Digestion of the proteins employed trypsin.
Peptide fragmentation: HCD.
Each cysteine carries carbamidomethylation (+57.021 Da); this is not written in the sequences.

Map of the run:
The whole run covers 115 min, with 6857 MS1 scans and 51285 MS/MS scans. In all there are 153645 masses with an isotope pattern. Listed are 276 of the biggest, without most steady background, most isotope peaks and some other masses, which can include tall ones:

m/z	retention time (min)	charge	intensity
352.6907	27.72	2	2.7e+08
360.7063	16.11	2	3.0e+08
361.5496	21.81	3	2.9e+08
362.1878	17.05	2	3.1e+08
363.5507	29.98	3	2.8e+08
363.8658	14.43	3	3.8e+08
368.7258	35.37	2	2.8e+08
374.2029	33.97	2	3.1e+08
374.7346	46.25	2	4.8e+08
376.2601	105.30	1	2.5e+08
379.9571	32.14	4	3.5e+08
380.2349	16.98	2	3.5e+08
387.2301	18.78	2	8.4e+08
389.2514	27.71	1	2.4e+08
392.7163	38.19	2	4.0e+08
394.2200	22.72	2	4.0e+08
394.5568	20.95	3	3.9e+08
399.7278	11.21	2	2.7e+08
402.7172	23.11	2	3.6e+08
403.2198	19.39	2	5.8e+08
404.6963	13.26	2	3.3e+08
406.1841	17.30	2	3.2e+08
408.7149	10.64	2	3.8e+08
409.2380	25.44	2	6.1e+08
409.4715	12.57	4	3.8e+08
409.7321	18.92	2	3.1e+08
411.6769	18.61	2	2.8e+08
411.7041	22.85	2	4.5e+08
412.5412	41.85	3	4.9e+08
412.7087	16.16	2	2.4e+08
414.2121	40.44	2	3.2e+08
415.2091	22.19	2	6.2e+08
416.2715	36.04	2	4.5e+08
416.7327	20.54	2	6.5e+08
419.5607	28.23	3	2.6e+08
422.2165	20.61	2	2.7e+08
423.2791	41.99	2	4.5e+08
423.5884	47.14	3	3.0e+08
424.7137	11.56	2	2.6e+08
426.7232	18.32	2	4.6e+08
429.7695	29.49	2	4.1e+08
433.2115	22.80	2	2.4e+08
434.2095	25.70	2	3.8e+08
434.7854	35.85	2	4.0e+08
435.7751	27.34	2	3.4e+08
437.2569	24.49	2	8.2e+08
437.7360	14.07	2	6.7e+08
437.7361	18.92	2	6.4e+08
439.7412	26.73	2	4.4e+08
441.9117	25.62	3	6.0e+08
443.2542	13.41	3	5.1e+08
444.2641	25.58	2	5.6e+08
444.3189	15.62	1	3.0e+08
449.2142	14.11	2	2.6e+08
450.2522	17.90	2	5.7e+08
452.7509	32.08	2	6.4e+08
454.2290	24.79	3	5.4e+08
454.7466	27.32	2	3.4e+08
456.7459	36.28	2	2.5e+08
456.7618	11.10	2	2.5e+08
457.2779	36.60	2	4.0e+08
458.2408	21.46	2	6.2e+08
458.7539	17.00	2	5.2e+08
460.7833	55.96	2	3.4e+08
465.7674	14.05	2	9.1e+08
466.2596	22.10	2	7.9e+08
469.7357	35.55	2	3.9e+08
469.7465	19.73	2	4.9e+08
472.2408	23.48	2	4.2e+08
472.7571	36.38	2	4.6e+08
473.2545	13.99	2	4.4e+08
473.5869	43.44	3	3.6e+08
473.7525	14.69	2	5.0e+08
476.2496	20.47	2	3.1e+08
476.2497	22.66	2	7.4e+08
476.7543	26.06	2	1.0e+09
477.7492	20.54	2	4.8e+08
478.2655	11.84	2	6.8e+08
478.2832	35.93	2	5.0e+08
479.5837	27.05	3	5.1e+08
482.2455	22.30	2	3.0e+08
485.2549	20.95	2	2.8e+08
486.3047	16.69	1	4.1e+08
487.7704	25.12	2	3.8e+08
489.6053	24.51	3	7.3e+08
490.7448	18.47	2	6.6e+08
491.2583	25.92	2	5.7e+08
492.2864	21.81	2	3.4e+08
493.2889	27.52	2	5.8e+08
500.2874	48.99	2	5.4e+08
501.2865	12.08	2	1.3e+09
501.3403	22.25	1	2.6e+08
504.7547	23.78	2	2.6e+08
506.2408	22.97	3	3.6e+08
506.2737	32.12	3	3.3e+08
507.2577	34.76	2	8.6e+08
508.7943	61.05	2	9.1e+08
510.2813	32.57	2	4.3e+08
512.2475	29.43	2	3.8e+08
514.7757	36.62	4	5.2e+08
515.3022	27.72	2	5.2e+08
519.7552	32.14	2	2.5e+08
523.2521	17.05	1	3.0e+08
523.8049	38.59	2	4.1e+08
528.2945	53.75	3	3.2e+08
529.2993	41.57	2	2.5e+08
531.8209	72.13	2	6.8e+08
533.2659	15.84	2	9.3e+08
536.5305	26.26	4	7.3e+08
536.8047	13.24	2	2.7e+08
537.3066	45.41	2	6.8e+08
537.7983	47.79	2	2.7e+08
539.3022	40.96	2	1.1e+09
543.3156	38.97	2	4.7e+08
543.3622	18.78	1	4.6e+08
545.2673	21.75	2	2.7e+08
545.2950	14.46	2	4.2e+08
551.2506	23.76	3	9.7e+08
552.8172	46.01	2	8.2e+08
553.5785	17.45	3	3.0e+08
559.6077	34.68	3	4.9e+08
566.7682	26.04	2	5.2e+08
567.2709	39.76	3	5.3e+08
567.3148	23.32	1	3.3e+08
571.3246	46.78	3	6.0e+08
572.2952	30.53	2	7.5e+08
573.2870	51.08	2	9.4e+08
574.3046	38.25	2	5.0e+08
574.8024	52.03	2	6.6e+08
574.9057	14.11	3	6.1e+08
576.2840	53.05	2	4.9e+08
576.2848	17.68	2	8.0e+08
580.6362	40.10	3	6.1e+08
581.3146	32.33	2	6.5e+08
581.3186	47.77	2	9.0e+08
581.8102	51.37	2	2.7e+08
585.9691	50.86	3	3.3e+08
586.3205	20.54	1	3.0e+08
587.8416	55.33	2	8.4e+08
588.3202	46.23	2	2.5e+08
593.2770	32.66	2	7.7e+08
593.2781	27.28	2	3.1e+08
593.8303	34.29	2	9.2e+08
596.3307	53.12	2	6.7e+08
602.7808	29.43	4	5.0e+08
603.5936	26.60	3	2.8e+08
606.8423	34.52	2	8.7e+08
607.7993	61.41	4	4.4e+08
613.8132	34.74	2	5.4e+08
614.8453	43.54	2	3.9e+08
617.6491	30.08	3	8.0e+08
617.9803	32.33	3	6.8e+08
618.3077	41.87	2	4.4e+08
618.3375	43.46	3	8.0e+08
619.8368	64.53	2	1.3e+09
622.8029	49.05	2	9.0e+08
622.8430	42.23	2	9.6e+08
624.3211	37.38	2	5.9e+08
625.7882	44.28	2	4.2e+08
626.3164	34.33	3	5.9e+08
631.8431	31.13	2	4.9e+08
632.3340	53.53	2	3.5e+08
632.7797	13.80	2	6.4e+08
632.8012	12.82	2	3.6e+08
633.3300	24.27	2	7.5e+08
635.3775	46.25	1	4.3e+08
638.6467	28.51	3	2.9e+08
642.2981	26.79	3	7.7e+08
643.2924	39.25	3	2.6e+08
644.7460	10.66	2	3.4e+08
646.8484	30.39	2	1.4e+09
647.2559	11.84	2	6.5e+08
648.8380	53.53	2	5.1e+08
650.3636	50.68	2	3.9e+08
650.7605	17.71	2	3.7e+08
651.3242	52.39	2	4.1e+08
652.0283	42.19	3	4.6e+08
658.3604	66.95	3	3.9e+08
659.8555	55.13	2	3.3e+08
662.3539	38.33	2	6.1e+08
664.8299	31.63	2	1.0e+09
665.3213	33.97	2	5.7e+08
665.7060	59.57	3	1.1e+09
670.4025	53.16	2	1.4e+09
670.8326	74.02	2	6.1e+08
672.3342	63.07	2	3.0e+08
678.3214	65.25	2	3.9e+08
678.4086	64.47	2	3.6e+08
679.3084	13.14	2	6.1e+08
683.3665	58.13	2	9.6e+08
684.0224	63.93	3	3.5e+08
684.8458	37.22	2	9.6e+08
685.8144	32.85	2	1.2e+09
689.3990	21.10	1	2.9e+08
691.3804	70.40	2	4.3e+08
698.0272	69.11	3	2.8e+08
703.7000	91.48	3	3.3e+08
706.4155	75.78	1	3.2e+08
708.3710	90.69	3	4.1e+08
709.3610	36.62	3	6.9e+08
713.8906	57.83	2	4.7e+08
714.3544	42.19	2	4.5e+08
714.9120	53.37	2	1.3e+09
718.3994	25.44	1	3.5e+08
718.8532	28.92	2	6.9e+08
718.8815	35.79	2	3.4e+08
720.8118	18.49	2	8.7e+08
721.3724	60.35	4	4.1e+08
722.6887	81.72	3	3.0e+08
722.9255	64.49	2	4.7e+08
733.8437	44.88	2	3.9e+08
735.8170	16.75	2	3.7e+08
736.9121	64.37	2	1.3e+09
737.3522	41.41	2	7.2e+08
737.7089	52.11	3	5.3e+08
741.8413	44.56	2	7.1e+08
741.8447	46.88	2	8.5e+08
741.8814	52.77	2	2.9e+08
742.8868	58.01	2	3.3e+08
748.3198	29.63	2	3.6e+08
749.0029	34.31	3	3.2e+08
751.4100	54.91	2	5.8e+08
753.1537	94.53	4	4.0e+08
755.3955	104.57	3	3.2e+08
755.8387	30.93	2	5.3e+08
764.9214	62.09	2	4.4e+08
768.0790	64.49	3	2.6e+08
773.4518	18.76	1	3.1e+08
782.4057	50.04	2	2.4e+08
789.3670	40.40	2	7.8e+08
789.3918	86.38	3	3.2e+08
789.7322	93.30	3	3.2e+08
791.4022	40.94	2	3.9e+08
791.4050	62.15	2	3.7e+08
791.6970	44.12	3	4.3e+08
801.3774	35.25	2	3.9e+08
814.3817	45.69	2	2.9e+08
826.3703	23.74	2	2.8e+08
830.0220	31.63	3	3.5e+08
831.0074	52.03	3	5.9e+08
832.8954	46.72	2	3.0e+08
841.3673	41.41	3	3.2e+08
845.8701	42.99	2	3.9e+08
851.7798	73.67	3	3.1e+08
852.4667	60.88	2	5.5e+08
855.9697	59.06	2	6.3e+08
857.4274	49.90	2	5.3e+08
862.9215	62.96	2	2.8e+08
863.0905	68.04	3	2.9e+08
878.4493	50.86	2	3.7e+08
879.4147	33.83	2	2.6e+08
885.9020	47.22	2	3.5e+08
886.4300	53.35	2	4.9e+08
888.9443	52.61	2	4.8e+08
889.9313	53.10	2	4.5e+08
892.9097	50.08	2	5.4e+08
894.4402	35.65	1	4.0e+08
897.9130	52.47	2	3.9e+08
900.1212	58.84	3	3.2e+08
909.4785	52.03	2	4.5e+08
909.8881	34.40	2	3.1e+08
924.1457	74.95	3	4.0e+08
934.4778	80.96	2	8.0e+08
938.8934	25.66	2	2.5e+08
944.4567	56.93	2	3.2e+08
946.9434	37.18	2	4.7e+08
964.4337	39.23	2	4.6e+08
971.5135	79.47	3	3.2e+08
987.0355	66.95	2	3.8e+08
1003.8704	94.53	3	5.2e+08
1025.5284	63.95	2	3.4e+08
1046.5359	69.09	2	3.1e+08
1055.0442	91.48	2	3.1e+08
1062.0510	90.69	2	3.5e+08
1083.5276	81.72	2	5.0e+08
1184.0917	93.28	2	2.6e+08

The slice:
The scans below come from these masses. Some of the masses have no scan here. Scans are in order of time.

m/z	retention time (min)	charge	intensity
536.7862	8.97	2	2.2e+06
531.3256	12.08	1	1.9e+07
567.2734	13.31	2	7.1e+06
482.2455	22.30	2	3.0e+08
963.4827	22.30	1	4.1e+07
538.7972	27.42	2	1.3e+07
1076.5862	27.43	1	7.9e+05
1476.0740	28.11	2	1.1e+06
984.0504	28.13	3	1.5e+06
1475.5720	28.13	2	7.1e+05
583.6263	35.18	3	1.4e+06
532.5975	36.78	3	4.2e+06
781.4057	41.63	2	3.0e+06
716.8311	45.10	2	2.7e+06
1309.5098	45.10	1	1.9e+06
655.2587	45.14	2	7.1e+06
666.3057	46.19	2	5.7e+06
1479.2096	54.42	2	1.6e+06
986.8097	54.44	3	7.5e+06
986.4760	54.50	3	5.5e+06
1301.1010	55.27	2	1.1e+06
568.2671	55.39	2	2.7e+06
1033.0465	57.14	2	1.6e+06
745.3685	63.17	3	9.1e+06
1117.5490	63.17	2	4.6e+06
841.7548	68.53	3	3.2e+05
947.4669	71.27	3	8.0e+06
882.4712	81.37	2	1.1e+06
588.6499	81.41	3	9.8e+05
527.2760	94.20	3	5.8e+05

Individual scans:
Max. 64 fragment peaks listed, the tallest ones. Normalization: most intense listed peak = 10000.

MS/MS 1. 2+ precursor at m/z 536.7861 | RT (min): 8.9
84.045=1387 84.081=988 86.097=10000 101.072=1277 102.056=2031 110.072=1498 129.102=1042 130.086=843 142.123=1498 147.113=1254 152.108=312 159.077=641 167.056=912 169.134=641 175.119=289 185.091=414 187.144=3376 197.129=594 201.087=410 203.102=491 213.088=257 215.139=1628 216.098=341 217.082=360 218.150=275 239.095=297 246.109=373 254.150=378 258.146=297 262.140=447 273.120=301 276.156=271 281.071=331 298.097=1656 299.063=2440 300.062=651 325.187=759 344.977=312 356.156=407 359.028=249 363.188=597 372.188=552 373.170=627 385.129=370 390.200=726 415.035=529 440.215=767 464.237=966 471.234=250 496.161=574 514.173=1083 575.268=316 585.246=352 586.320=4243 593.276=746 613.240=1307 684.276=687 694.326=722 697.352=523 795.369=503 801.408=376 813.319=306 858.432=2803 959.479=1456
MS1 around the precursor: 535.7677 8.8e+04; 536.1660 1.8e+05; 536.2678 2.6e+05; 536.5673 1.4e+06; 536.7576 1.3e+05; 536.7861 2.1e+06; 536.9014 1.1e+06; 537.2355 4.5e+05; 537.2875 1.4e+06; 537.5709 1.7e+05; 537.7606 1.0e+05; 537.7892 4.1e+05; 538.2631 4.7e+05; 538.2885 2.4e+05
Peptide call: ITGSQPVQDK
Certainty: 0.99
Next best: -
Labelled peaks: 147.11 (y_1), 262.14 (y_2), 390.20 (y_3), 586.32 (y_5), 801.41 (y_7), 858.43 (y_8), 959.48 (y_9), 215.14 (b_2), 129.10 (y_1-H2O), 130.09 (y_1-NH3), 372.19 (y_3-H2O), 373.17 (y_3-NH3), 697.35 (y_6-NH3), 471.23 (y_9-H2O 2+), 197.13 (b_2-H2O), 254.15 (b_3-H2O), 187.14 (a_2), 159.08 (int(TG)), 216.10 (int(SQ)), 246.11 (int(TGS)), 273.12 (int(GSQ)), 325.19 (int(QPV)), 440.22 (int(PVQD)), 84.05 (Imm-Q-NH3), 84.08 (Imm-K-NH3), 86.10 (Imm-L/I), 101.07 (Imm-Q)
Apparently also in the isolation window: CHSEVAETTETSEK [z=3] - 276.16 (y_2), 298.10 (b_2), 363.19 (y_3), 385.13 (b_3), 464.24 (y_4), 514.17 (b_4), 593.28 (y_5), 613.24 (b_5), 684.28 (b_6), 694.33 (y_6), 795.37 (y_7), 813.32 (b_7)

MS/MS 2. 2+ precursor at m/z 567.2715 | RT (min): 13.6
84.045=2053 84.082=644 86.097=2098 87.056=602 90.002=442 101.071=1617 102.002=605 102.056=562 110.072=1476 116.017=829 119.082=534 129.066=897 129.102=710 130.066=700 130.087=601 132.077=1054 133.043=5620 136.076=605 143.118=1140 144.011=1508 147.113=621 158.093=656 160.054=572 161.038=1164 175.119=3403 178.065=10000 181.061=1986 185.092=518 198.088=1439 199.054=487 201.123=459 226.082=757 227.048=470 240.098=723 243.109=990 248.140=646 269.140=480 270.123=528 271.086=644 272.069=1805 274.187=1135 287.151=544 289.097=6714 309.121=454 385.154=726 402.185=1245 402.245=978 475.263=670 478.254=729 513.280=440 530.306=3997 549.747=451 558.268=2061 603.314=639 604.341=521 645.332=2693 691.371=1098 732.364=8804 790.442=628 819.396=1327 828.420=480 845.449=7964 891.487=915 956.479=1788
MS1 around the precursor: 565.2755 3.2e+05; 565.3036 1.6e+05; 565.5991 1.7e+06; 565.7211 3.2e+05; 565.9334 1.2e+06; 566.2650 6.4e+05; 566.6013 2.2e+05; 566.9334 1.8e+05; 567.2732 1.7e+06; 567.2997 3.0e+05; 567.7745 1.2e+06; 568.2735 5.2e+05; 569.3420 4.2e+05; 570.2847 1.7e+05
Peptide call: CQLSDQQVR
Certainty: 0.99
Next best: -
Labelled peaks: 175.12 (y_1), 274.19 (y_2), 402.25 (y_3), 530.31 (y_4), 645.33 (y_5), 732.36 (y_6), 845.45 (y_7), 289.10 (b_2), 402.19 (b_3), 158.09 (y_1-NH3), 513.28 (y_4-NH3), 828.42 (y_7-NH3), 956.48 (y_8-NH3), 478.25 (y_8-H2O 2+), 271.09 (b_2-H2O), 272.07 (b_2-NH3), 385.15 (b_3-NH3), 133.04 (a_1), 558.27 (p-H2O 2+), 201.12 (int(LS)), 84.05 (Imm-Q-NH3), 86.10 (Imm-L/I), 101.07 (Imm-Q)

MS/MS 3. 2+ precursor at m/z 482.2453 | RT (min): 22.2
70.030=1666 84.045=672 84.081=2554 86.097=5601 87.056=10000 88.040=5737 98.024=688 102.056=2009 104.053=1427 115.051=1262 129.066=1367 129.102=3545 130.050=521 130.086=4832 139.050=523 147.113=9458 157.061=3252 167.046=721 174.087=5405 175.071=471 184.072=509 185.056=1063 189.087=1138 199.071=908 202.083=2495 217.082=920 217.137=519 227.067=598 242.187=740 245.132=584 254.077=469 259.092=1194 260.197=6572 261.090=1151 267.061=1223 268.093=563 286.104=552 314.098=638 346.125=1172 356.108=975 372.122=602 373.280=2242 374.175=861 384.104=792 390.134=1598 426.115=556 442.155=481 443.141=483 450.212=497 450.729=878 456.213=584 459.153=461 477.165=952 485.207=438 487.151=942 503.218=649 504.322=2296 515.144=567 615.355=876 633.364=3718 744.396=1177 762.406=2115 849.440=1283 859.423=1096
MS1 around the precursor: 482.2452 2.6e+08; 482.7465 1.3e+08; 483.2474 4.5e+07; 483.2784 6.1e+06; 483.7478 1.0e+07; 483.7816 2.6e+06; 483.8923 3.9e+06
Peptide call: NSEEMIIK
Certainty: 0.99
Next best: -
Labelled peaks: 147.11 (y_1), 260.20 (y_2), 373.28 (y_3), 504.32 (y_4), 633.36 (y_5), 762.41 (y_6), 849.44 (y_7), 202.08 (b_2), 129.10 (y_1-H2O), 130.09 (y_1-NH3), 242.19 (y_2-H2O), 615.36 (y_5-H2O), 744.40 (y_6-H2O), 184.07 (b_2-H2O), 185.06 (b_2-NH3), 314.10 (b_3-NH3), 442.16 (b_4-H2O), 443.14 (b_4-NH3), 87.06 (a_1), 174.09 (a_2), 189.09 (int(SE-CO)), 199.07 (int(SE-H2O)), 217.08 (int(SE)), 217.14 (int(MI-CO)), 245.13 (int(MI)), 259.09 (int(EE)), 261.09 (int(EM)), 346.13 (int(SEE)), 372.12 (int(EEM-H2O)), 374.18 (int(EMI)), 390.13 (int(EEM)), 477.17 (int(SEEM)), 503.22 (int(EEMI)), 84.05 (Imm-E-H2O), 84.08 (Imm-K-NH3), 86.10 (Imm-L/I), 102.06 (Imm-E), 104.05 (Imm-M)

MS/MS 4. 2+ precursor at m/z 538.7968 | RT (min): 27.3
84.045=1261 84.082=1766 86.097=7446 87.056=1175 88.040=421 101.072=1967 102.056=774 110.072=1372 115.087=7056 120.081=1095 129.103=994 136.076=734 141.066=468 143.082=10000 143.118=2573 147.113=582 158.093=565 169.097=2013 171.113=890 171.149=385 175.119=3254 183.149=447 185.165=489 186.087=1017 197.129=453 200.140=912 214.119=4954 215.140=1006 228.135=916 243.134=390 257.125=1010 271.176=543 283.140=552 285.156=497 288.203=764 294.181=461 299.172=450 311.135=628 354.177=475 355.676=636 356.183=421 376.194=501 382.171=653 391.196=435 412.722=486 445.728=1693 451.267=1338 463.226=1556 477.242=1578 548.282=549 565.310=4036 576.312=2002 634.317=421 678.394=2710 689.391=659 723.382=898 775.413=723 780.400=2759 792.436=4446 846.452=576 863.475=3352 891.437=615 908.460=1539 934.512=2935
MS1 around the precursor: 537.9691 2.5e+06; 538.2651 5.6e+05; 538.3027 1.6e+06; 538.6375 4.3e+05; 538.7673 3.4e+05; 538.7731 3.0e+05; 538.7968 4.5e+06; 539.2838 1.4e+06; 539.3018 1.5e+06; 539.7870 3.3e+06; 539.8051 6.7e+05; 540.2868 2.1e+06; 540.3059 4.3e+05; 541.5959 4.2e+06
Peptide call: AAAANLNYIR
Certainty: 0.99
Next best: -
Labelled peaks: 175.12 (y_1), 288.20 (y_2), 451.27 (y_3), 565.31 (y_4), 678.39 (y_5), 792.44 (y_6), 863.48 (y_7), 934.51 (y_8), 143.08 (b_2), 214.12 (b_3), 285.16 (b_4), 158.09 (y_1-NH3), 271.18 (y_2-NH3), 548.28 (y_4-NH3), 775.41 (y_6-NH3), 846.45 (y_7-NH3), 382.17 (b_5-NH3), 115.09 (a_2), 186.09 (int(AN)), 200.14 (int(NL-CO)), 228.14 (int(NL)), 257.13 (int(AAN)), 299.17 (int(ANL)), 391.20 (int(LNY)), 86.10 (Imm-L/I), 87.06 (Imm-N), 136.08 (Imm-Y)

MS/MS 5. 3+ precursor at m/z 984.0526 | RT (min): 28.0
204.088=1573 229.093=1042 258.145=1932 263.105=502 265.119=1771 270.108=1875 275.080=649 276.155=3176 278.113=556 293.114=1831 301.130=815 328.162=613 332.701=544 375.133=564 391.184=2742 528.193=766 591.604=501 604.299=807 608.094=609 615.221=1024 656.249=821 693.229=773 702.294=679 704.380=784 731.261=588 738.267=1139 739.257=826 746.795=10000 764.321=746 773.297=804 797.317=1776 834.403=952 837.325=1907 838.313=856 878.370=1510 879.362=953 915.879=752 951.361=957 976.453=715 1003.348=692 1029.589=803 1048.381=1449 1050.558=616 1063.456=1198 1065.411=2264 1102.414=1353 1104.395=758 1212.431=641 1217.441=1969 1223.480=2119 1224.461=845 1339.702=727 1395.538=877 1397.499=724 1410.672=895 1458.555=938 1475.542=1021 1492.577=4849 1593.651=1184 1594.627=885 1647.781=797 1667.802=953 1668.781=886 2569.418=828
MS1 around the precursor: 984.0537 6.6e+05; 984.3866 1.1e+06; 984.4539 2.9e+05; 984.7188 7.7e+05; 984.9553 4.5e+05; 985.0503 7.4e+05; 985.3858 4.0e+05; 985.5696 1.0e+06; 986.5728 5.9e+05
Peptide call: YEGCGGNVNNYETPGDCGQNCNVDEK
Certainty: 0.99
Next best: -
Labelled peaks: 276.16 (y_2), 391.18 (y_3), 604.30 (y_5), 764.32 (y_6), 878.37 (y_7), 1063.46 (y_9), 1223.48 (y_10), 1395.54 (y_12), 1492.58 (y_13), 746.80 (y_13 2+), 1593.65 (y_14), 797.32 (y_14 2+), 293.11 (b_2), 837.33 (b_8), 951.36 (b_9), 1065.41 (b_10), 1458.56 (b_13), 258.15 (y_2-H2O), 1475.54 (y_13-NH3), 738.27 (y_13-NH3 2+), 1048.38 (b_10-NH3), 1594.63 (b_15-H2O), 265.12 (a_2), 229.09 (int(NN)), 270.11 (int(PGD)), 275.08 (int(NC)), 278.11 (int(NY)), 328.16 (int(NVN)), 615.22 (int(PGDCGQ))

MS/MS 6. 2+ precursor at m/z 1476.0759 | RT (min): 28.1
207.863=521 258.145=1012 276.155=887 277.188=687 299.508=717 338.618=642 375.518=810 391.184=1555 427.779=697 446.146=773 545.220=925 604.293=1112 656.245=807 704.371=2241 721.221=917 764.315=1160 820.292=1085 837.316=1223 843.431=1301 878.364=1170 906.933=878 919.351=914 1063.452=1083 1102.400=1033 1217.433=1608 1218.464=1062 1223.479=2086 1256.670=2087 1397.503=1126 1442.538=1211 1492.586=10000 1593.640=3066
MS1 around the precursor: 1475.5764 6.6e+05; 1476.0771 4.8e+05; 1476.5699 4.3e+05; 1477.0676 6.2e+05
Peptide call: YEGCGGNVNNYETPGDCGQNCNVDEK selected as M+1
Certainty: 0.85
Next best: something else, probability 0.15
Labelled peaks: 276.16 (y_2), 391.18 (y_3), 604.29 (y_5), 764.32 (y_6), 878.36 (y_7), 1063.45 (y_9), 1223.48 (y_10), 1492.59 (y_13), 1593.64 (y_14), 837.32 (b_8), 258.15 (y_2-H2O), 721.22 (b_7-NH3), 820.29 (b_8-NH3)

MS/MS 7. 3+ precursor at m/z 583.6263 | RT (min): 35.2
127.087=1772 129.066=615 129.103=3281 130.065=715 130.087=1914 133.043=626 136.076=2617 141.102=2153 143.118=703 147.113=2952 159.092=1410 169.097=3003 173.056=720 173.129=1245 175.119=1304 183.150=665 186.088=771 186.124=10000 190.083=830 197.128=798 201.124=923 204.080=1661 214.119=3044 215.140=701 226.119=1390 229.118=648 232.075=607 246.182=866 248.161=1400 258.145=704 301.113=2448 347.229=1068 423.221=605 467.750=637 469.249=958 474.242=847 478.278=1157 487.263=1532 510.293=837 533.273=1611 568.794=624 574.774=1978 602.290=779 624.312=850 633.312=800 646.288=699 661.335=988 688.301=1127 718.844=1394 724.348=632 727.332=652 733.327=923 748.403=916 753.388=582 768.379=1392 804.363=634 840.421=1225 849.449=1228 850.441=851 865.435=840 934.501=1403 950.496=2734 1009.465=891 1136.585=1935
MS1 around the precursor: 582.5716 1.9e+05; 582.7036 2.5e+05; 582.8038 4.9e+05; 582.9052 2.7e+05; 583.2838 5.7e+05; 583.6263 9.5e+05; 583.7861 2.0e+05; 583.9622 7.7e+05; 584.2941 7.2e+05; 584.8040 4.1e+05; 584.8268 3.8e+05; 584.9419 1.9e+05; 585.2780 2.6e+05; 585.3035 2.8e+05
Peptide call: NVVN(deam)GQWTTTHYTVK
Certainty: 0.95
Next best: -
Labelled peaks: 147.11 (y_1), 246.18 (y_2), 347.23 (y_3), 510.29 (y_4), 748.40 (y_6), 849.45 (y_7), 950.50 (y_8), 1136.59 (y_9), 568.79 (y_9 2+), 661.34 (y_11 2+), 718.84 (y_12 2+), 768.38 (y_13 2+), 214.12 (b_2), 129.10 (y_1-H2O), 130.09 (y_1-NH3), 624.31 (y_10-NH3 2+), 186.12 (a_2), 173.06 (int(N(deam)G)), 173.13 (int(TV-CO)), 186.09 (int(GQ)), 201.12 (int(TV)), 301.11 (int(N(deam)GQ)), 136.08 (Imm-Y), 159.09 (Imm-W)

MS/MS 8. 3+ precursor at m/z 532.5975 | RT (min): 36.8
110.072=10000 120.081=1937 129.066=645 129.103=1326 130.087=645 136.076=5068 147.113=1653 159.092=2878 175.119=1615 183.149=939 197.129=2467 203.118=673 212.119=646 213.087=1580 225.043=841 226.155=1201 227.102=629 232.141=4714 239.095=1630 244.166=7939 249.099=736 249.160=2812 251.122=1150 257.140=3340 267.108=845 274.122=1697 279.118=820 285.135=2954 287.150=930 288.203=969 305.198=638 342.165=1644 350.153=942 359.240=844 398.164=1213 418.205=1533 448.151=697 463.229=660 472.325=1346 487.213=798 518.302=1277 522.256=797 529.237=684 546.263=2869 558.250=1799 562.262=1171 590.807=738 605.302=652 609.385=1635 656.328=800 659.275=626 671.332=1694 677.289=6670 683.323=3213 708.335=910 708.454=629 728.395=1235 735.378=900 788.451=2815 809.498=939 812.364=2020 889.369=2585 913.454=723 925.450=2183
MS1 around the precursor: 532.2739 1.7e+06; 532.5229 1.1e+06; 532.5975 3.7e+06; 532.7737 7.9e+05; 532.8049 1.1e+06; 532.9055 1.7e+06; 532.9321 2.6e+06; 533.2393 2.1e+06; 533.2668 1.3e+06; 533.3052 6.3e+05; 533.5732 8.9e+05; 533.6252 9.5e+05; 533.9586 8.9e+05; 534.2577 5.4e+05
Peptide call: HFMAAILEHQADGR
Certainty: 0.99
Next best: -
Labelled peaks: 175.12 (y_1), 232.14 (y_2), 418.21 (y_4), 546.26 (y_5), 683.32 (y_6), 342.17 (y_6 2+), 812.36 (y_7), 925.45 (y_8), 463.23 (y_8 2+), 590.81 (y_11 2+), 656.33 (y_12 2+), 285.14 (b_2), 487.21 (b_4), 558.25 (b_5), 671.33 (b_6), 913.45 (b_8), 529.24 (y_5-NH3), 398.16 (b_3-H2O), 257.14 (a_2), 249.10 (int(EH-H2O)), 251.12 (int(FM-CO)), 267.11 (int(EH)), 274.12 (int(MAA)), 279.12 (int(FM)), 350.15 (int(FMA)), 110.07 (Imm-H), 120.08 (Imm-F)

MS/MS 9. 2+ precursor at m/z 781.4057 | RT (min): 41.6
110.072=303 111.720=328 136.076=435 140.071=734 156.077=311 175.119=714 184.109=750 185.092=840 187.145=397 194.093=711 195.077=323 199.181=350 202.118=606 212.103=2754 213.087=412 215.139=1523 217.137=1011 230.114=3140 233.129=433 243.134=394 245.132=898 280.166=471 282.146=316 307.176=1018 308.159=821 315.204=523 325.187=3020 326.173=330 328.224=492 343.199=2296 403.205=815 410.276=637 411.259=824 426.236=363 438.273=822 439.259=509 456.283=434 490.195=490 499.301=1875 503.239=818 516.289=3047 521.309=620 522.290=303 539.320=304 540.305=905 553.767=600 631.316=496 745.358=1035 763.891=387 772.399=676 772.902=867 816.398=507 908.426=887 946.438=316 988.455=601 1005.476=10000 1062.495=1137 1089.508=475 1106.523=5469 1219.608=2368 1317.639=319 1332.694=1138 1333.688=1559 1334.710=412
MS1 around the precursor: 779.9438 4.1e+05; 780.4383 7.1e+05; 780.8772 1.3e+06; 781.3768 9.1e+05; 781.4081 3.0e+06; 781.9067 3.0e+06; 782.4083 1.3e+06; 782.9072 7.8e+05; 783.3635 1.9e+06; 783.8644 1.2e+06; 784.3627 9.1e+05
Peptide call: QTLITPYNDLGNGR
Certainty: 0.99
Next best: -
Labelled peaks: 175.12 (y_1), 403.21 (y_4), 516.29 (y_5), 631.32 (y_6), 745.36 (y_7), 908.43 (y_8), 1005.48 (y_9), 503.24 (y_9 2+), 1106.52 (y_10), 553.77 (y_10 2+), 1219.61 (y_11), 1332.69 (y_12), 230.11 (b_2), 343.20 (b_3), 456.28 (b_4), 988.46 (y_9-NH3), 212.10 (b_2-H2O), 213.09 (b_2-NH3), 325.19 (b_3-H2O), 326.17 (b_3-NH3), 438.27 (b_4-H2O), 439.26 (b_4-NH3), 539.32 (b_5-H2O), 540.31 (b_5-NH3), 202.12 (a_2), 315.20 (a_3), 772.40 (p-H2O 2+), 187.15 (int(TL-CO)), 215.14 (int(TL)), 328.22 (int(TLI)), 490.20 (int(PYND)), 136.08 (Imm-Y), 772.90 (p-H2O 2+ iso1), 1333.69 (y_12 iso1)

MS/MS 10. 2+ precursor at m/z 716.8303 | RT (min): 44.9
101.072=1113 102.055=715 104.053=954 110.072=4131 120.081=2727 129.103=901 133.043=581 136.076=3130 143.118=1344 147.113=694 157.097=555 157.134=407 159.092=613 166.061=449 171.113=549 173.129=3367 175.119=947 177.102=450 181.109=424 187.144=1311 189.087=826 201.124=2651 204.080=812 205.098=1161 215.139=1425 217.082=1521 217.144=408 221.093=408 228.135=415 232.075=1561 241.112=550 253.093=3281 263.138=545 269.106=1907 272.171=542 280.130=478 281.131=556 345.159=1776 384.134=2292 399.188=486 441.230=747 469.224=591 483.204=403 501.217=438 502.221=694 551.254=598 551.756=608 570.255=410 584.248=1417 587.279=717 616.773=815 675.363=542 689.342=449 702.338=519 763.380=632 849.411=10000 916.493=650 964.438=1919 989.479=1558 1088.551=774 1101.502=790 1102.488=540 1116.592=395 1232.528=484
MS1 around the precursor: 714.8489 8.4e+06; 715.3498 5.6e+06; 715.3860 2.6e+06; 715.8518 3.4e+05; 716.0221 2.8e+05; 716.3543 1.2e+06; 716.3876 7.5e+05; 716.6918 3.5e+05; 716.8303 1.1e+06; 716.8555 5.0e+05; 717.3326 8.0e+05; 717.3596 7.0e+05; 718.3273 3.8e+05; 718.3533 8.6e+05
Peptide call: TVMHDPMAMRPF
Certainty: 0.75
Next best: something else, probability 0.25
Labelled peaks: 263.14 (y_2), 849.41 (y_7), 964.44 (y_8), 1101.50 (y_9), 551.25 (y_9 2+), 1232.53 (y_10), 616.77 (y_10 2+), 201.12 (b_2), 469.22 (b_4), 584.25 (b_5), 173.13 (a_2), 441.23 (a_4), 241.11 (int(MH-CO)), 253.09 (int(HD)), 269.11 (int(MH)), 384.13 (int(MHD)), 483.20 (int(VMHD)), 587.28 (int(PMAMR)), 104.05 (Imm-M), 110.07 (Imm-H), 120.08 (Imm-F), 551.76 (y_9 2+ iso1)

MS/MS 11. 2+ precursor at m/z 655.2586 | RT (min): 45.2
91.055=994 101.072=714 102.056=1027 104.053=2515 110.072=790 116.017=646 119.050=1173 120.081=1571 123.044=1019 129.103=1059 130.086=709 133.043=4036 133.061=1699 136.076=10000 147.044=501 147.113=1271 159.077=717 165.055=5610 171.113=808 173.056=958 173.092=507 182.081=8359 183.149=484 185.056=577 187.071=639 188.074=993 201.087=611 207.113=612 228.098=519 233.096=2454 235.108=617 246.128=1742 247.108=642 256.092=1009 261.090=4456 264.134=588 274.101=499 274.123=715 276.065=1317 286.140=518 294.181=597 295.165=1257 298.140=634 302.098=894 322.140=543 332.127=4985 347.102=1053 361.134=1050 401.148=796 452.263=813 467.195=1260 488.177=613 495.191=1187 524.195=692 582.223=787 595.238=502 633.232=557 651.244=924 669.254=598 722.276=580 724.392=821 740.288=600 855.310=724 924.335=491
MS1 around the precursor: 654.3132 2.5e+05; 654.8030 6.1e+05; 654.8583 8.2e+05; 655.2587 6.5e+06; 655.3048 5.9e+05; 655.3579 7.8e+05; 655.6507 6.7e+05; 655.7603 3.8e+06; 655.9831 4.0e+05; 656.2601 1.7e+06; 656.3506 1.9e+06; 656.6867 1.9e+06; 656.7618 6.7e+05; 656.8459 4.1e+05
Peptide call: MEAYSSADCLY
Certainty: 0.99
Next best: -
Labelled peaks: 182.08 (y_1), 295.17 (y_2), 261.09 (b_2), 332.13 (b_3), 495.19 (b_4), 582.22 (b_5), 669.25 (b_6), 740.29 (b_7), 651.24 (b_6-H2O), 722.28 (b_7-H2O), 233.10 (a_2), 467.20 (a_4), 159.08 (int(SA)), 173.09 (int(EA-CO)), 187.07 (int(AD)), 201.09 (int(EA)), 207.11 (int(AY-CO)), 235.11 (int(AY)), 246.13 (int(CL-CO)), 256.09 (int(SAD-H2O)), 274.10 (int(SAD)), 274.12 (int(CL)), 276.07 (int(DC)), 322.14 (int(AYS)), 347.10 (int(ADC)), 361.13 (int(SSAD)), 102.06 (Imm-E), 104.05 (Imm-M), 133.04 (Imm-C(cam)), 136.08 (Imm-Y)

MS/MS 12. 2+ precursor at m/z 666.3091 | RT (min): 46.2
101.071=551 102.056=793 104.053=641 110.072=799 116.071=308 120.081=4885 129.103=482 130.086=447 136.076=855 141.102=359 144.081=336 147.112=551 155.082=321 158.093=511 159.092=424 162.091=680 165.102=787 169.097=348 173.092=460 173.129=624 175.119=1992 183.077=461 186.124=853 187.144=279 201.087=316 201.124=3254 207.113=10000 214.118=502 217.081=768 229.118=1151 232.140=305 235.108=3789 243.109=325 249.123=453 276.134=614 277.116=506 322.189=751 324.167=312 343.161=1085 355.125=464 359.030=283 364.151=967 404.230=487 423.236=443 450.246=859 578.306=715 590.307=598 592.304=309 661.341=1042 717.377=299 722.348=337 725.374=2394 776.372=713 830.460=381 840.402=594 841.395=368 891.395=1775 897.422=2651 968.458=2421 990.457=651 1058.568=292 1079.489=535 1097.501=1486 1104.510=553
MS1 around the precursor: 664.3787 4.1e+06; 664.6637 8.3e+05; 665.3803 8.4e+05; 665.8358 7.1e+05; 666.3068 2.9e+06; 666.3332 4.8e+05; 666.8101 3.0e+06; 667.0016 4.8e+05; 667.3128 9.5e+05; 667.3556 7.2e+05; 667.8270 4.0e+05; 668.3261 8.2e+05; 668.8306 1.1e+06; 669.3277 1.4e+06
Peptide call: SFEAGDFQQFR
Certainty: 0.99
Next best: -
Labelled peaks: 175.12 (y_1), 322.19 (y_2), 450.25 (y_3), 578.31 (y_4), 725.37 (y_5), 840.40 (y_6), 897.42 (y_7), 968.46 (y_8), 1097.50 (y_9), 235.11 (b_2), 364.15 (b_3), 158.09 (y_1-NH3), 1079.49 (y_9-H2O), 207.11 (a_2), 173.09 (int(EA-CO)), 183.08 (int(EA-H2O)), 201.09 (int(EA)), 249.12 (int(FE-CO)), 276.13 (int(FQ)), 277.12 (int(FE)), 101.07 (Imm-Q), 102.06 (Imm-E), 120.08 (Imm-F)

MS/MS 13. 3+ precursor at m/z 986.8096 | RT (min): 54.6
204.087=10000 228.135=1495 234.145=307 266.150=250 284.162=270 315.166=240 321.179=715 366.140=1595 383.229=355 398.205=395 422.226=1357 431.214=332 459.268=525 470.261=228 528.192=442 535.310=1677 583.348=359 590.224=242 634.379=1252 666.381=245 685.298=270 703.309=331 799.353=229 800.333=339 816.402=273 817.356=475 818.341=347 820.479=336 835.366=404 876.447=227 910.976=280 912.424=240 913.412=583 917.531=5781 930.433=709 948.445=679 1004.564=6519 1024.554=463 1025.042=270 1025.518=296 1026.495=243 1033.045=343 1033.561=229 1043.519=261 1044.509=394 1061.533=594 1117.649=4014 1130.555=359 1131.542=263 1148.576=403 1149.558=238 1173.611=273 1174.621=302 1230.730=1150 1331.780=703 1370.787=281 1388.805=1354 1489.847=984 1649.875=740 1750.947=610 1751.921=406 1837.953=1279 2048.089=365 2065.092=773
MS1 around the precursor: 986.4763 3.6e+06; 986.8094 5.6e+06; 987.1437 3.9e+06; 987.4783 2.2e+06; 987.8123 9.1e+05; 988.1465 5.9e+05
Peptide call: unidentified

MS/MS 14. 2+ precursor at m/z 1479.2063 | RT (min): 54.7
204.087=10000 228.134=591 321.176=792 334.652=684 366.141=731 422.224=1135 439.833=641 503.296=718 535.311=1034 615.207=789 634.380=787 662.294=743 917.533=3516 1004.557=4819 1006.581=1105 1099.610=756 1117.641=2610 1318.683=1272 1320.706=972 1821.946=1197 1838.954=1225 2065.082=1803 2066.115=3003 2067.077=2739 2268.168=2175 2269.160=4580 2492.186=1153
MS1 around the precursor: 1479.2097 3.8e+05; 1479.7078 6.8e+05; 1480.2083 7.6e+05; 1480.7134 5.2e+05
Peptide call: N(HexNAc2Hex3)ISTCTGTLLSPSVVLTSSK
Certainty: 0.90
Next best: -
Labelled peaks: 321.18 (y_3), 422.22 (y_4), 535.31 (y_5), 634.38 (y_6), 917.53 (y_9), 1004.56 (y_10), 1117.64 (y_11), 228.13 (b_2), 204.09 (HexNAc), 366.14 (HexHexNAc), 2065.08 (Y0), 2268.17 (Y1), 2269.16 (Y1 iso1)

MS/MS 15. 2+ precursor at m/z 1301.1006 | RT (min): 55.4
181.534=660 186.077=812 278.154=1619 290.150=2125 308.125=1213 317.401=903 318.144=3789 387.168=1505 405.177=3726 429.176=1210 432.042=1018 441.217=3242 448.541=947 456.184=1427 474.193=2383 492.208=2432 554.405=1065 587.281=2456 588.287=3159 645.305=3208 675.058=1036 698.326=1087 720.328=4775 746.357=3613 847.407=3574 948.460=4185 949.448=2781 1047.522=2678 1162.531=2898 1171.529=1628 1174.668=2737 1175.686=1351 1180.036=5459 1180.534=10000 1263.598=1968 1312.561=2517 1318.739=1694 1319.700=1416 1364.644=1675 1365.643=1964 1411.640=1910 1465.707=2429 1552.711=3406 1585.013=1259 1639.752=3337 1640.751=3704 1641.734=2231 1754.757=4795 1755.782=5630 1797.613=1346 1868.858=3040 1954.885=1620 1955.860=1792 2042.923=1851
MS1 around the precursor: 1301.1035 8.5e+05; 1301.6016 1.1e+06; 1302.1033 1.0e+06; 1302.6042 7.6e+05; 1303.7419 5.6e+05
Peptide call: IEPGYSSIDSSTTTDVTTTGFYMK
Certainty: 0.99
Next best: -
Labelled peaks: 278.15 (y_2), 441.22 (y_3), 588.29 (y_4), 645.31 (y_5), 746.36 (y_6), 948.46 (y_8), 1047.52 (y_9), 1162.53 (y_10), 1263.60 (y_11), 1364.64 (y_12), 1465.71 (y_13), 1552.71 (y_14), 1639.75 (y_15), 1754.76 (y_16), 1954.89 (y_18), 1180.04 (y_22 2+), 847.41 (b_8), 1171.53 (y_22-NH3 2+), 308.13 (int(GYS)), 318.14 (int(PGY)), 405.18 (int(PGYS)), 492.21 (int(PGYSS)), 1180.53 (y_22 2+ iso1), 1365.64 (y_12 iso1), 1640.75 (y_15 iso1)

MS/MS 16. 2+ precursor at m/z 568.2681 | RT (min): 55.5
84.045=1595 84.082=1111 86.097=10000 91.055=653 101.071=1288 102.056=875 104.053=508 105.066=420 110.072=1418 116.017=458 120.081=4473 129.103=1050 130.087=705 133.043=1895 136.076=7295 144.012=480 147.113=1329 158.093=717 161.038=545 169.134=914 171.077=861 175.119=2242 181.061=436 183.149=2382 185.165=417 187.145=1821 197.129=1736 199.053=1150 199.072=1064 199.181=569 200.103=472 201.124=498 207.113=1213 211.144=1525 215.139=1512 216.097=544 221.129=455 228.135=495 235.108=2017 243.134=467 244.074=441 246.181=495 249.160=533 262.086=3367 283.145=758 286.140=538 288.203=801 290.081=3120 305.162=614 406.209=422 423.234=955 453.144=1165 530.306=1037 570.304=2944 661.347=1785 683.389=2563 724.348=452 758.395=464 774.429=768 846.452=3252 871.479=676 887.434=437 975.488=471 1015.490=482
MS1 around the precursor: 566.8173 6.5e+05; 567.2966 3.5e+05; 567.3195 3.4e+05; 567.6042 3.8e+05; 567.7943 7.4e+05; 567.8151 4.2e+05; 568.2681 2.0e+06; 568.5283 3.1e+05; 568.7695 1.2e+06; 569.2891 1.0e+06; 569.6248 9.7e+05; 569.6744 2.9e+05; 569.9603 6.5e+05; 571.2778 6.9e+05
Peptide call: CEYLFTFR
Certainty: 0.99
Next best: -
Labelled peaks: 175.12 (y_1), 423.23 (y_3), 570.30 (y_4), 683.39 (y_5), 846.45 (y_6), 975.49 (y_7), 290.08 (b_2), 453.14 (b_3), 158.09 (y_1-NH3), 305.16 (y_2-NH3), 406.21 (y_3-NH3), 133.04 (a_1), 262.09 (a_2), 84.05 (Imm-E-H2O), 86.10 (Imm-L/I), 102.06 (Imm-E), 120.08 (Imm-F), 136.08 (Imm-Y)
Apparently also in the isolation window: DFPLMAAVNR [z=2] - 530.31 (y_5), 661.35 (y_6), 774.43 (y_7), 871.48 (y_8)

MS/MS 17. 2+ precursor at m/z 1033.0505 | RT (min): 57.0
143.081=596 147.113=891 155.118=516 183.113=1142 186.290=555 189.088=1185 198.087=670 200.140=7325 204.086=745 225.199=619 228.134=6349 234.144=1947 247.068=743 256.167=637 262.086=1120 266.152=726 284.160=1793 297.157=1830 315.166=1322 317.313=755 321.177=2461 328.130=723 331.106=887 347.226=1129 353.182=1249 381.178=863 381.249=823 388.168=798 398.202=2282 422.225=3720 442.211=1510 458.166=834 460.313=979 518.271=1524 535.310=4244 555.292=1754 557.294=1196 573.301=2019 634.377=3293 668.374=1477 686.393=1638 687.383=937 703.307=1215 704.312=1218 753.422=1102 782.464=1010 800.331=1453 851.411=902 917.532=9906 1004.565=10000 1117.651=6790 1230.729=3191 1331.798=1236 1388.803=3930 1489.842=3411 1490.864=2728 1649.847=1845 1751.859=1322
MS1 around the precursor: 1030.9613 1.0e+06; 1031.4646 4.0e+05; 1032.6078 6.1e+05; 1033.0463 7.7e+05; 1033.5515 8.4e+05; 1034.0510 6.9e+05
Peptide call: NISTCTGTLLSPSVVLTSSK
Certainty: 0.99
Next best: -
Labelled peaks: 147.11 (y_1), 234.14 (y_2), 321.18 (y_3), 422.23 (y_4), 535.31 (y_5), 634.38 (y_6), 917.53 (y_9), 1004.57 (y_10), 1117.65 (y_11), 1230.73 (y_12), 1388.80 (y_14), 1489.84 (y_15), 228.13 (b_2), 315.17 (b_3), 686.39 (y_14-NH3 2+), 297.16 (b_3-H2O), 398.20 (b_4-H2O), 200.14 (a_2), 189.09 (int(ST)), 262.09 (int(TC)), 266.15 (int(PSV-H2O)), 284.16 (int(PSV))

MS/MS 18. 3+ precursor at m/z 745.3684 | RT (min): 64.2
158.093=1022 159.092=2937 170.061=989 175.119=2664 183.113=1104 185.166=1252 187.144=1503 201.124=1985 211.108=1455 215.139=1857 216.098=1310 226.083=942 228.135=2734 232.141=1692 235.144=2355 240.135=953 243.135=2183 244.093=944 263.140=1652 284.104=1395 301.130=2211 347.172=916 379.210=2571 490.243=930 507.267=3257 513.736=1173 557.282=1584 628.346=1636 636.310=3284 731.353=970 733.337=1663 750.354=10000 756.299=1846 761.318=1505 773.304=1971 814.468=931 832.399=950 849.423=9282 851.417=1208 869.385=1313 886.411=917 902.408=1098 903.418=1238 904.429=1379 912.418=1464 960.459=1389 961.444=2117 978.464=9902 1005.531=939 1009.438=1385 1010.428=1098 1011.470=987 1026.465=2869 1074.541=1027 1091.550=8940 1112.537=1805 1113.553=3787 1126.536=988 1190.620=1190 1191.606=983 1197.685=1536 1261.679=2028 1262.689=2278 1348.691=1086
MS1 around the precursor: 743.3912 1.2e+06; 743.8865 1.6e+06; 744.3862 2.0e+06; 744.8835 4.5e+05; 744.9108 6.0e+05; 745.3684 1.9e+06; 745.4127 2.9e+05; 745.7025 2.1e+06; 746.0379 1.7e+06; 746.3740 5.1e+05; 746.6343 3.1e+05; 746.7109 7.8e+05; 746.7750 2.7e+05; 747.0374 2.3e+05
Peptide call: WNTENQLGTVIEVNEQFGR
Certainty: 0.99
Next best: -
Labelled peaks: 175.12 (y_1), 232.14 (y_2), 379.21 (y_3), 507.27 (y_4), 636.31 (y_5), 750.35 (y_6), 849.42 (y_7), 978.46 (y_8), 1091.55 (y_9), 1190.62 (y_10), 1348.69 (y_12), 301.13 (b_2), 886.41 (b_7), 158.09 (y_1-NH3), 490.24 (y_4-NH3), 832.40 (y_7-NH3), 960.46 (y_8-H2O), 961.44 (y_8-NH3), 284.10 (b_2-NH3), 756.30 (b_6-NH3), 869.39 (b_7-NH3), 1026.47 (b_9-H2O), 183.11 (int(TV-H2O)), 201.12 (int(TV)), 215.14 (int(IE-CO)), 216.10 (int(NT)), 226.08 (int(EN-H2O)), 243.14 (int(IE)), 244.09 (int(EN)), 159.09 (Imm-W)

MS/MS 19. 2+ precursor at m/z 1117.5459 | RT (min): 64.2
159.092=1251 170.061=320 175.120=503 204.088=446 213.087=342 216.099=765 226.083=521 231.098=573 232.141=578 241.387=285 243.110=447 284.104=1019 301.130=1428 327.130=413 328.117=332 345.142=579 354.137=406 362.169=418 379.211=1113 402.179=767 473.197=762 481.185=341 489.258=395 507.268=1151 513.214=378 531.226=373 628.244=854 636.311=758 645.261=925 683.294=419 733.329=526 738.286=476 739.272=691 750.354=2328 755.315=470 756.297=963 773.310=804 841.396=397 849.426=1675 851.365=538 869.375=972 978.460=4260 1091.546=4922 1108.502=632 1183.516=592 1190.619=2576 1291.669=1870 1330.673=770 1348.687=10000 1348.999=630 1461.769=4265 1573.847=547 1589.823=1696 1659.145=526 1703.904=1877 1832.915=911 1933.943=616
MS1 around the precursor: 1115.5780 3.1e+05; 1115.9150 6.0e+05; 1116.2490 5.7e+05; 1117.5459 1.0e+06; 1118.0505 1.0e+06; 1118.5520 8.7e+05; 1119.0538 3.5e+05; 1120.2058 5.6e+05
The same neutral mass as scan 18, in a different charge state and at about the same time. Recurring here: that scan's y_4, y_5, y_6, y_7, y_8, y_9, y_10 and y_12.
Peptide call: WNTENQLGTVIEVNEQFGR
Certainty: 0.99
Next best: -
Labelled peaks: 175.12 (y_1), 232.14 (y_2), 379.21 (y_3), 507.27 (y_4), 636.31 (y_5), 750.35 (y_6), 849.43 (y_7), 978.46 (y_8), 1091.55 (y_9), 1190.62 (y_10), 1291.67 (y_11), 1348.69 (y_12), 1461.77 (y_13), 1589.82 (y_14), 1703.90 (y_15), 1832.92 (y_16), 1933.94 (y_17), 301.13 (b_2), 402.18 (b_3), 531.23 (b_4), 645.26 (b_5), 773.31 (b_6), 489.26 (y_4-H2O), 733.33 (y_6-NH3), 1330.67 (y_12-H2O), 284.10 (b_2-NH3), 513.21 (b_4-H2O), 628.24 (b_5-NH3), 755.32 (b_6-H2O), 756.30 (b_6-NH3), 869.38 (b_7-NH3), 213.09 (int(TE-H2O)), 216.10 (int(NT)), 231.10 (int(TE)), 243.11 (int(NQ)), 327.13 (int(NTE-H2O)), 345.14 (int(NTE)), 473.20 (int(TENQ)), 159.09 (Imm-W)

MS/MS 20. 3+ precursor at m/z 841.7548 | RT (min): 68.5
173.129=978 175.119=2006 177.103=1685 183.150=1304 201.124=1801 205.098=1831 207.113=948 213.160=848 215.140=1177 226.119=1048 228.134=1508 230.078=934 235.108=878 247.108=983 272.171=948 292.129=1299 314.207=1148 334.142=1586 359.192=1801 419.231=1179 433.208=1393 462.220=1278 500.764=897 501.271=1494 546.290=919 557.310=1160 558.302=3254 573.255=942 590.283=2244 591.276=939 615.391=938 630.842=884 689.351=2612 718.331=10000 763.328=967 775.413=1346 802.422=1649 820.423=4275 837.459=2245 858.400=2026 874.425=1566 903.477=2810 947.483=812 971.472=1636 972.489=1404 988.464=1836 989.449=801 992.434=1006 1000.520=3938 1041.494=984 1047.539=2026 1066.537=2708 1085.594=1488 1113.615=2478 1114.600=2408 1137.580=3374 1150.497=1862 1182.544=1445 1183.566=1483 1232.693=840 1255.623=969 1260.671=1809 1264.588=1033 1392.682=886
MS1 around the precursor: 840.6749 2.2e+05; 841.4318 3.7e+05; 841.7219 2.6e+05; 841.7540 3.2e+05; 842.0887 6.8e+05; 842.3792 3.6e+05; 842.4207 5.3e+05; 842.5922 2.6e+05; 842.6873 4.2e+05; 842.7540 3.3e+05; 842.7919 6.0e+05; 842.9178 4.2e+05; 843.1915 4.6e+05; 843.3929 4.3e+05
Peptide call: VRPQDQLYLFLGTGATHMGQQY
Certainty: 0.90
Next best: -
Labelled peaks: 763.33 (y_6), 992.43 (y_9), 1150.50 (y_11), 837.46 (b_7), 419.23 (b_7 2+), 1000.52 (b_8), 500.76 (b_8 2+), 1113.62 (b_9), 557.31 (b_9 2+), 1260.67 (b_10), 630.84 (b_10 2+), 292.13 (y_2-H2O), 820.42 (b_7-NH3)

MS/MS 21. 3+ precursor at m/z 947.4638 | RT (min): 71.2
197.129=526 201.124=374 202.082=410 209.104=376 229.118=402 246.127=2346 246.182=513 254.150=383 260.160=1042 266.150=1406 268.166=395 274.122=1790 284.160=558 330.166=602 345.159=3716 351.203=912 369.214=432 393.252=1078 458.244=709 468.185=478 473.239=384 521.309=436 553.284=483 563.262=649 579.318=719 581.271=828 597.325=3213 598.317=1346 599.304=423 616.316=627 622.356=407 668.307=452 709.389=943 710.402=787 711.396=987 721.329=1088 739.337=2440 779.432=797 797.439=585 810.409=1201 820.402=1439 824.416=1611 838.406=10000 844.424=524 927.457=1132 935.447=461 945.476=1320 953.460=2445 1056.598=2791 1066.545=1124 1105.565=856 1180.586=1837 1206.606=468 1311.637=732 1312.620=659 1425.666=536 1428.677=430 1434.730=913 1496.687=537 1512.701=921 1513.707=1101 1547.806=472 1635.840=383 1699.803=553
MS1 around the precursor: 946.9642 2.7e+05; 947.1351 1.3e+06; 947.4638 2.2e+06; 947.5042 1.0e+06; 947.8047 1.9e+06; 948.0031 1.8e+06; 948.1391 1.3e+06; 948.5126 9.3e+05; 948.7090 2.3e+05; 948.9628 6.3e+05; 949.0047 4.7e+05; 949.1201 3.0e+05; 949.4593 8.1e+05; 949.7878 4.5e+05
Peptide call: CLALGTIDTPVSVSNMNLEDSTQFVK selected as M+1
Certainty: 0.25
Next best: CLALGTIDTPVSVSN(deam)MNLEDSTQFVK, probability 0.25; something else, probability 0.50
The 1 Da shift has two readings: isotope or deamidation.
Labelled peaks, assuming the first: 246.18 (y_2), 393.25 (y_3), 197.13 (y_3 2+), 521.31 (y_4), 622.36 (y_5), 709.39 (y_6), 824.42 (y_7), 953.46 (y_8), 1066.55 (y_9), 1180.59 (y_10), 1311.64 (y_11), 1425.67 (y_12), 1512.70 (y_13), 274.12 (b_2), 345.16 (b_3), 458.24 (b_4), 616.32 (b_6), 844.42 (b_8), 945.48 (b_9), 935.45 (y_8-H2O), 927.46 (b_9-H2O), 246.13 (a_2), 266.15 (int(PVS-H2O)), 284.16 (int(PVS)), 330.17 (int(TID)), 1513.71 (y_13 iso1)

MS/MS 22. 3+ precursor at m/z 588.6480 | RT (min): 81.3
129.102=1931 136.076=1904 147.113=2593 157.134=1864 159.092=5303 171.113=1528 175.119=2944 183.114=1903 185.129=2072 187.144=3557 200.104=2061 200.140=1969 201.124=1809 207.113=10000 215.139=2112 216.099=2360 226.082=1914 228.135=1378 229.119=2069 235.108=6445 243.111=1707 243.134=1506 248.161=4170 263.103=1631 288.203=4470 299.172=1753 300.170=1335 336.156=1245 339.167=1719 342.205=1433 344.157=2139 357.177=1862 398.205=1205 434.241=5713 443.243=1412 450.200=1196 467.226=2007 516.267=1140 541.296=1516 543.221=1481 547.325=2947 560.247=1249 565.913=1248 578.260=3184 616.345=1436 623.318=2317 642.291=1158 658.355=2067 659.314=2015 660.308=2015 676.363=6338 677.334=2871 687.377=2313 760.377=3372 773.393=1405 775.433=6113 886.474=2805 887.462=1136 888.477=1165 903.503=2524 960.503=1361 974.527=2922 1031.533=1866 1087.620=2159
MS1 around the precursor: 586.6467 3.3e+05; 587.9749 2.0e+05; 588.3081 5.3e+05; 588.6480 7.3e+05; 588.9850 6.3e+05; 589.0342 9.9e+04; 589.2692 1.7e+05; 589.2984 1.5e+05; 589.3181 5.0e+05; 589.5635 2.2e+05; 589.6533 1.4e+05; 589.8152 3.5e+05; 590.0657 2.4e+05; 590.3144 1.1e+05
Peptide call: SFTNQVLAQVELWTK
Certainty: 0.99
Next best: -
Labelled peaks: 147.11 (y_1), 248.16 (y_2), 434.24 (y_3), 547.33 (y_4), 676.36 (y_5), 775.43 (y_6), 903.50 (y_7), 974.53 (y_8), 1087.62 (y_9), 235.11 (b_2), 336.16 (b_3), 450.20 (b_4), 578.26 (b_5), 677.33 (b_6), 129.10 (y_1-H2O), 658.36 (y_5-H2O), 886.47 (y_7-NH3), 443.24 (y_7-H2O 2+), 560.25 (b_5-H2O), 659.31 (b_6-H2O), 660.31 (b_6-NH3), 773.39 (b_7-NH3), 207.11 (a_2), 157.13 (int(LA-CO)), 185.13 (int(LA)), 200.10 (int(AQ)), 200.14 (int(QV-CO)), 201.12 (int(VE-CO)), 215.14 (int(EL-CO)), 216.10 (int(TN)), 228.14 (int(QV)), 229.12 (int(VE)), 243.11 (int(NQ)), 243.13 (int(EL)), 299.17 (int(AQV)), 300.17 (int(LW)), 339.17 (int(QVE-H2O)), 342.21 (int(VEL)), 344.16 (int(TNQ)), 357.18 (int(QVE)), 159.09 (Imm-W)

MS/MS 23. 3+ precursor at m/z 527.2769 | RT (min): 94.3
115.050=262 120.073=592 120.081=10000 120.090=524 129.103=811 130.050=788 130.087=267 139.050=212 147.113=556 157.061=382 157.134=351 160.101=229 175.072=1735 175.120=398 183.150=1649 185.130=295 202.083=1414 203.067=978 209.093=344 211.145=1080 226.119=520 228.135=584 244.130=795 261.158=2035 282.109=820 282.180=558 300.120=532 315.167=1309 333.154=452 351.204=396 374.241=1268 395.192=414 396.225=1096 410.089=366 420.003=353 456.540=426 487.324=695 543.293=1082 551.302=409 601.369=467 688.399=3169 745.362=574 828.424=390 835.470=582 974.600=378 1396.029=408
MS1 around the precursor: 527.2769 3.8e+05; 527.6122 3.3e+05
Peptide call: DSPLANFFSNLLNK
Certainty: 0.99
Next best: -
Labelled peaks: 147.11 (y_1), 261.16 (y_2), 374.24 (y_3), 487.32 (y_4), 601.37 (y_5), 688.40 (y_6), 835.47 (y_7), 203.07 (b_2), 300.12 (b_3), 745.36 (b_7), 129.10 (y_1-H2O), 130.09 (y_1-NH3), 244.13 (y_2-NH3), 282.11 (b_3-H2O), 395.19 (b_4-H2O), 175.07 (a_2), 157.13 (int(LA-CO)), 183.15 (int(PL-CO)), 185.13 (int(LA)), 202.08 (int(SN)), 211.15 (int(PL)), 228.14 (int(NL)), 282.18 (int(PLA)), 315.17 (int(SNL)), 333.15 (int(ANF)), 396.23 (int(PLAN)), 543.29 (int(PLANF)), 120.08 (Imm-F)

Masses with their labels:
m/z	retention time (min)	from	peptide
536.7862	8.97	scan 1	ITGSQPVQDK
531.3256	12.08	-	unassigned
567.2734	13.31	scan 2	CQLSDQQVR
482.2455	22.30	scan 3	NSEEMIIK
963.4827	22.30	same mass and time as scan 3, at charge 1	NSEEMIIK
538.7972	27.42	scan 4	AAAANLNYIR
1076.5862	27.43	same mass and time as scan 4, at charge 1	AAAANLNYIR
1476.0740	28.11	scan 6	YEGCGGNVNNYETPGDCGQNCNVDEK selected as M+1
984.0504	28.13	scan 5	YEGCGGNVNNYETPGDCGQNCNVDEK
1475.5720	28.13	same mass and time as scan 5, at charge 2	YEGCGGNVNNYETPGDCGQNCNVDEK
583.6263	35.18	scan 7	NVVN(deam)GQWTTTHYTVK
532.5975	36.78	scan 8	HFMAAILEHQADGR
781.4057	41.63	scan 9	QTLITPYNDLGNGR
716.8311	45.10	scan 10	TVMHDPMAMRPF (uncertain)
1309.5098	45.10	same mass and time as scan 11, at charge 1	MEAYSSADCLY
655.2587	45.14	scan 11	MEAYSSADCLY
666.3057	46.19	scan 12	SFEAGDFQQFR
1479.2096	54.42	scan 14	N(HexNAc2Hex3)ISTCTGTLLSPSVVLTSSK
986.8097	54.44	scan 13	unassigned
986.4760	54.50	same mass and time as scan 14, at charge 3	N(HexNAc2Hex3)ISTCTGTLLSPSVVLTSSK
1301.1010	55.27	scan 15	IEPGYSSIDSSTTTDVTTTGFYMK
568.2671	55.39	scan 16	CEYLFTFR
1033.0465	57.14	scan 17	NISTCTGTLLSPSVVLTSSK
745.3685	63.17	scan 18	WNTENQLGTVIEVNEQFGR
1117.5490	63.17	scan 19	WNTENQLGTVIEVNEQFGR
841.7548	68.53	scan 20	VRPQDQLYLFLGTGATHMGQQY
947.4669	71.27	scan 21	CLALGTIDTPVSVSNMNLEDSTQFVK selected as M+1 (only a guess)
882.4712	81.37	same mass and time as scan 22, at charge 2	SFTNQVLAQVELWTK
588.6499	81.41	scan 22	SFTNQVLAQVELWTK
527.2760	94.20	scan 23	DSPLANFFSNLLNK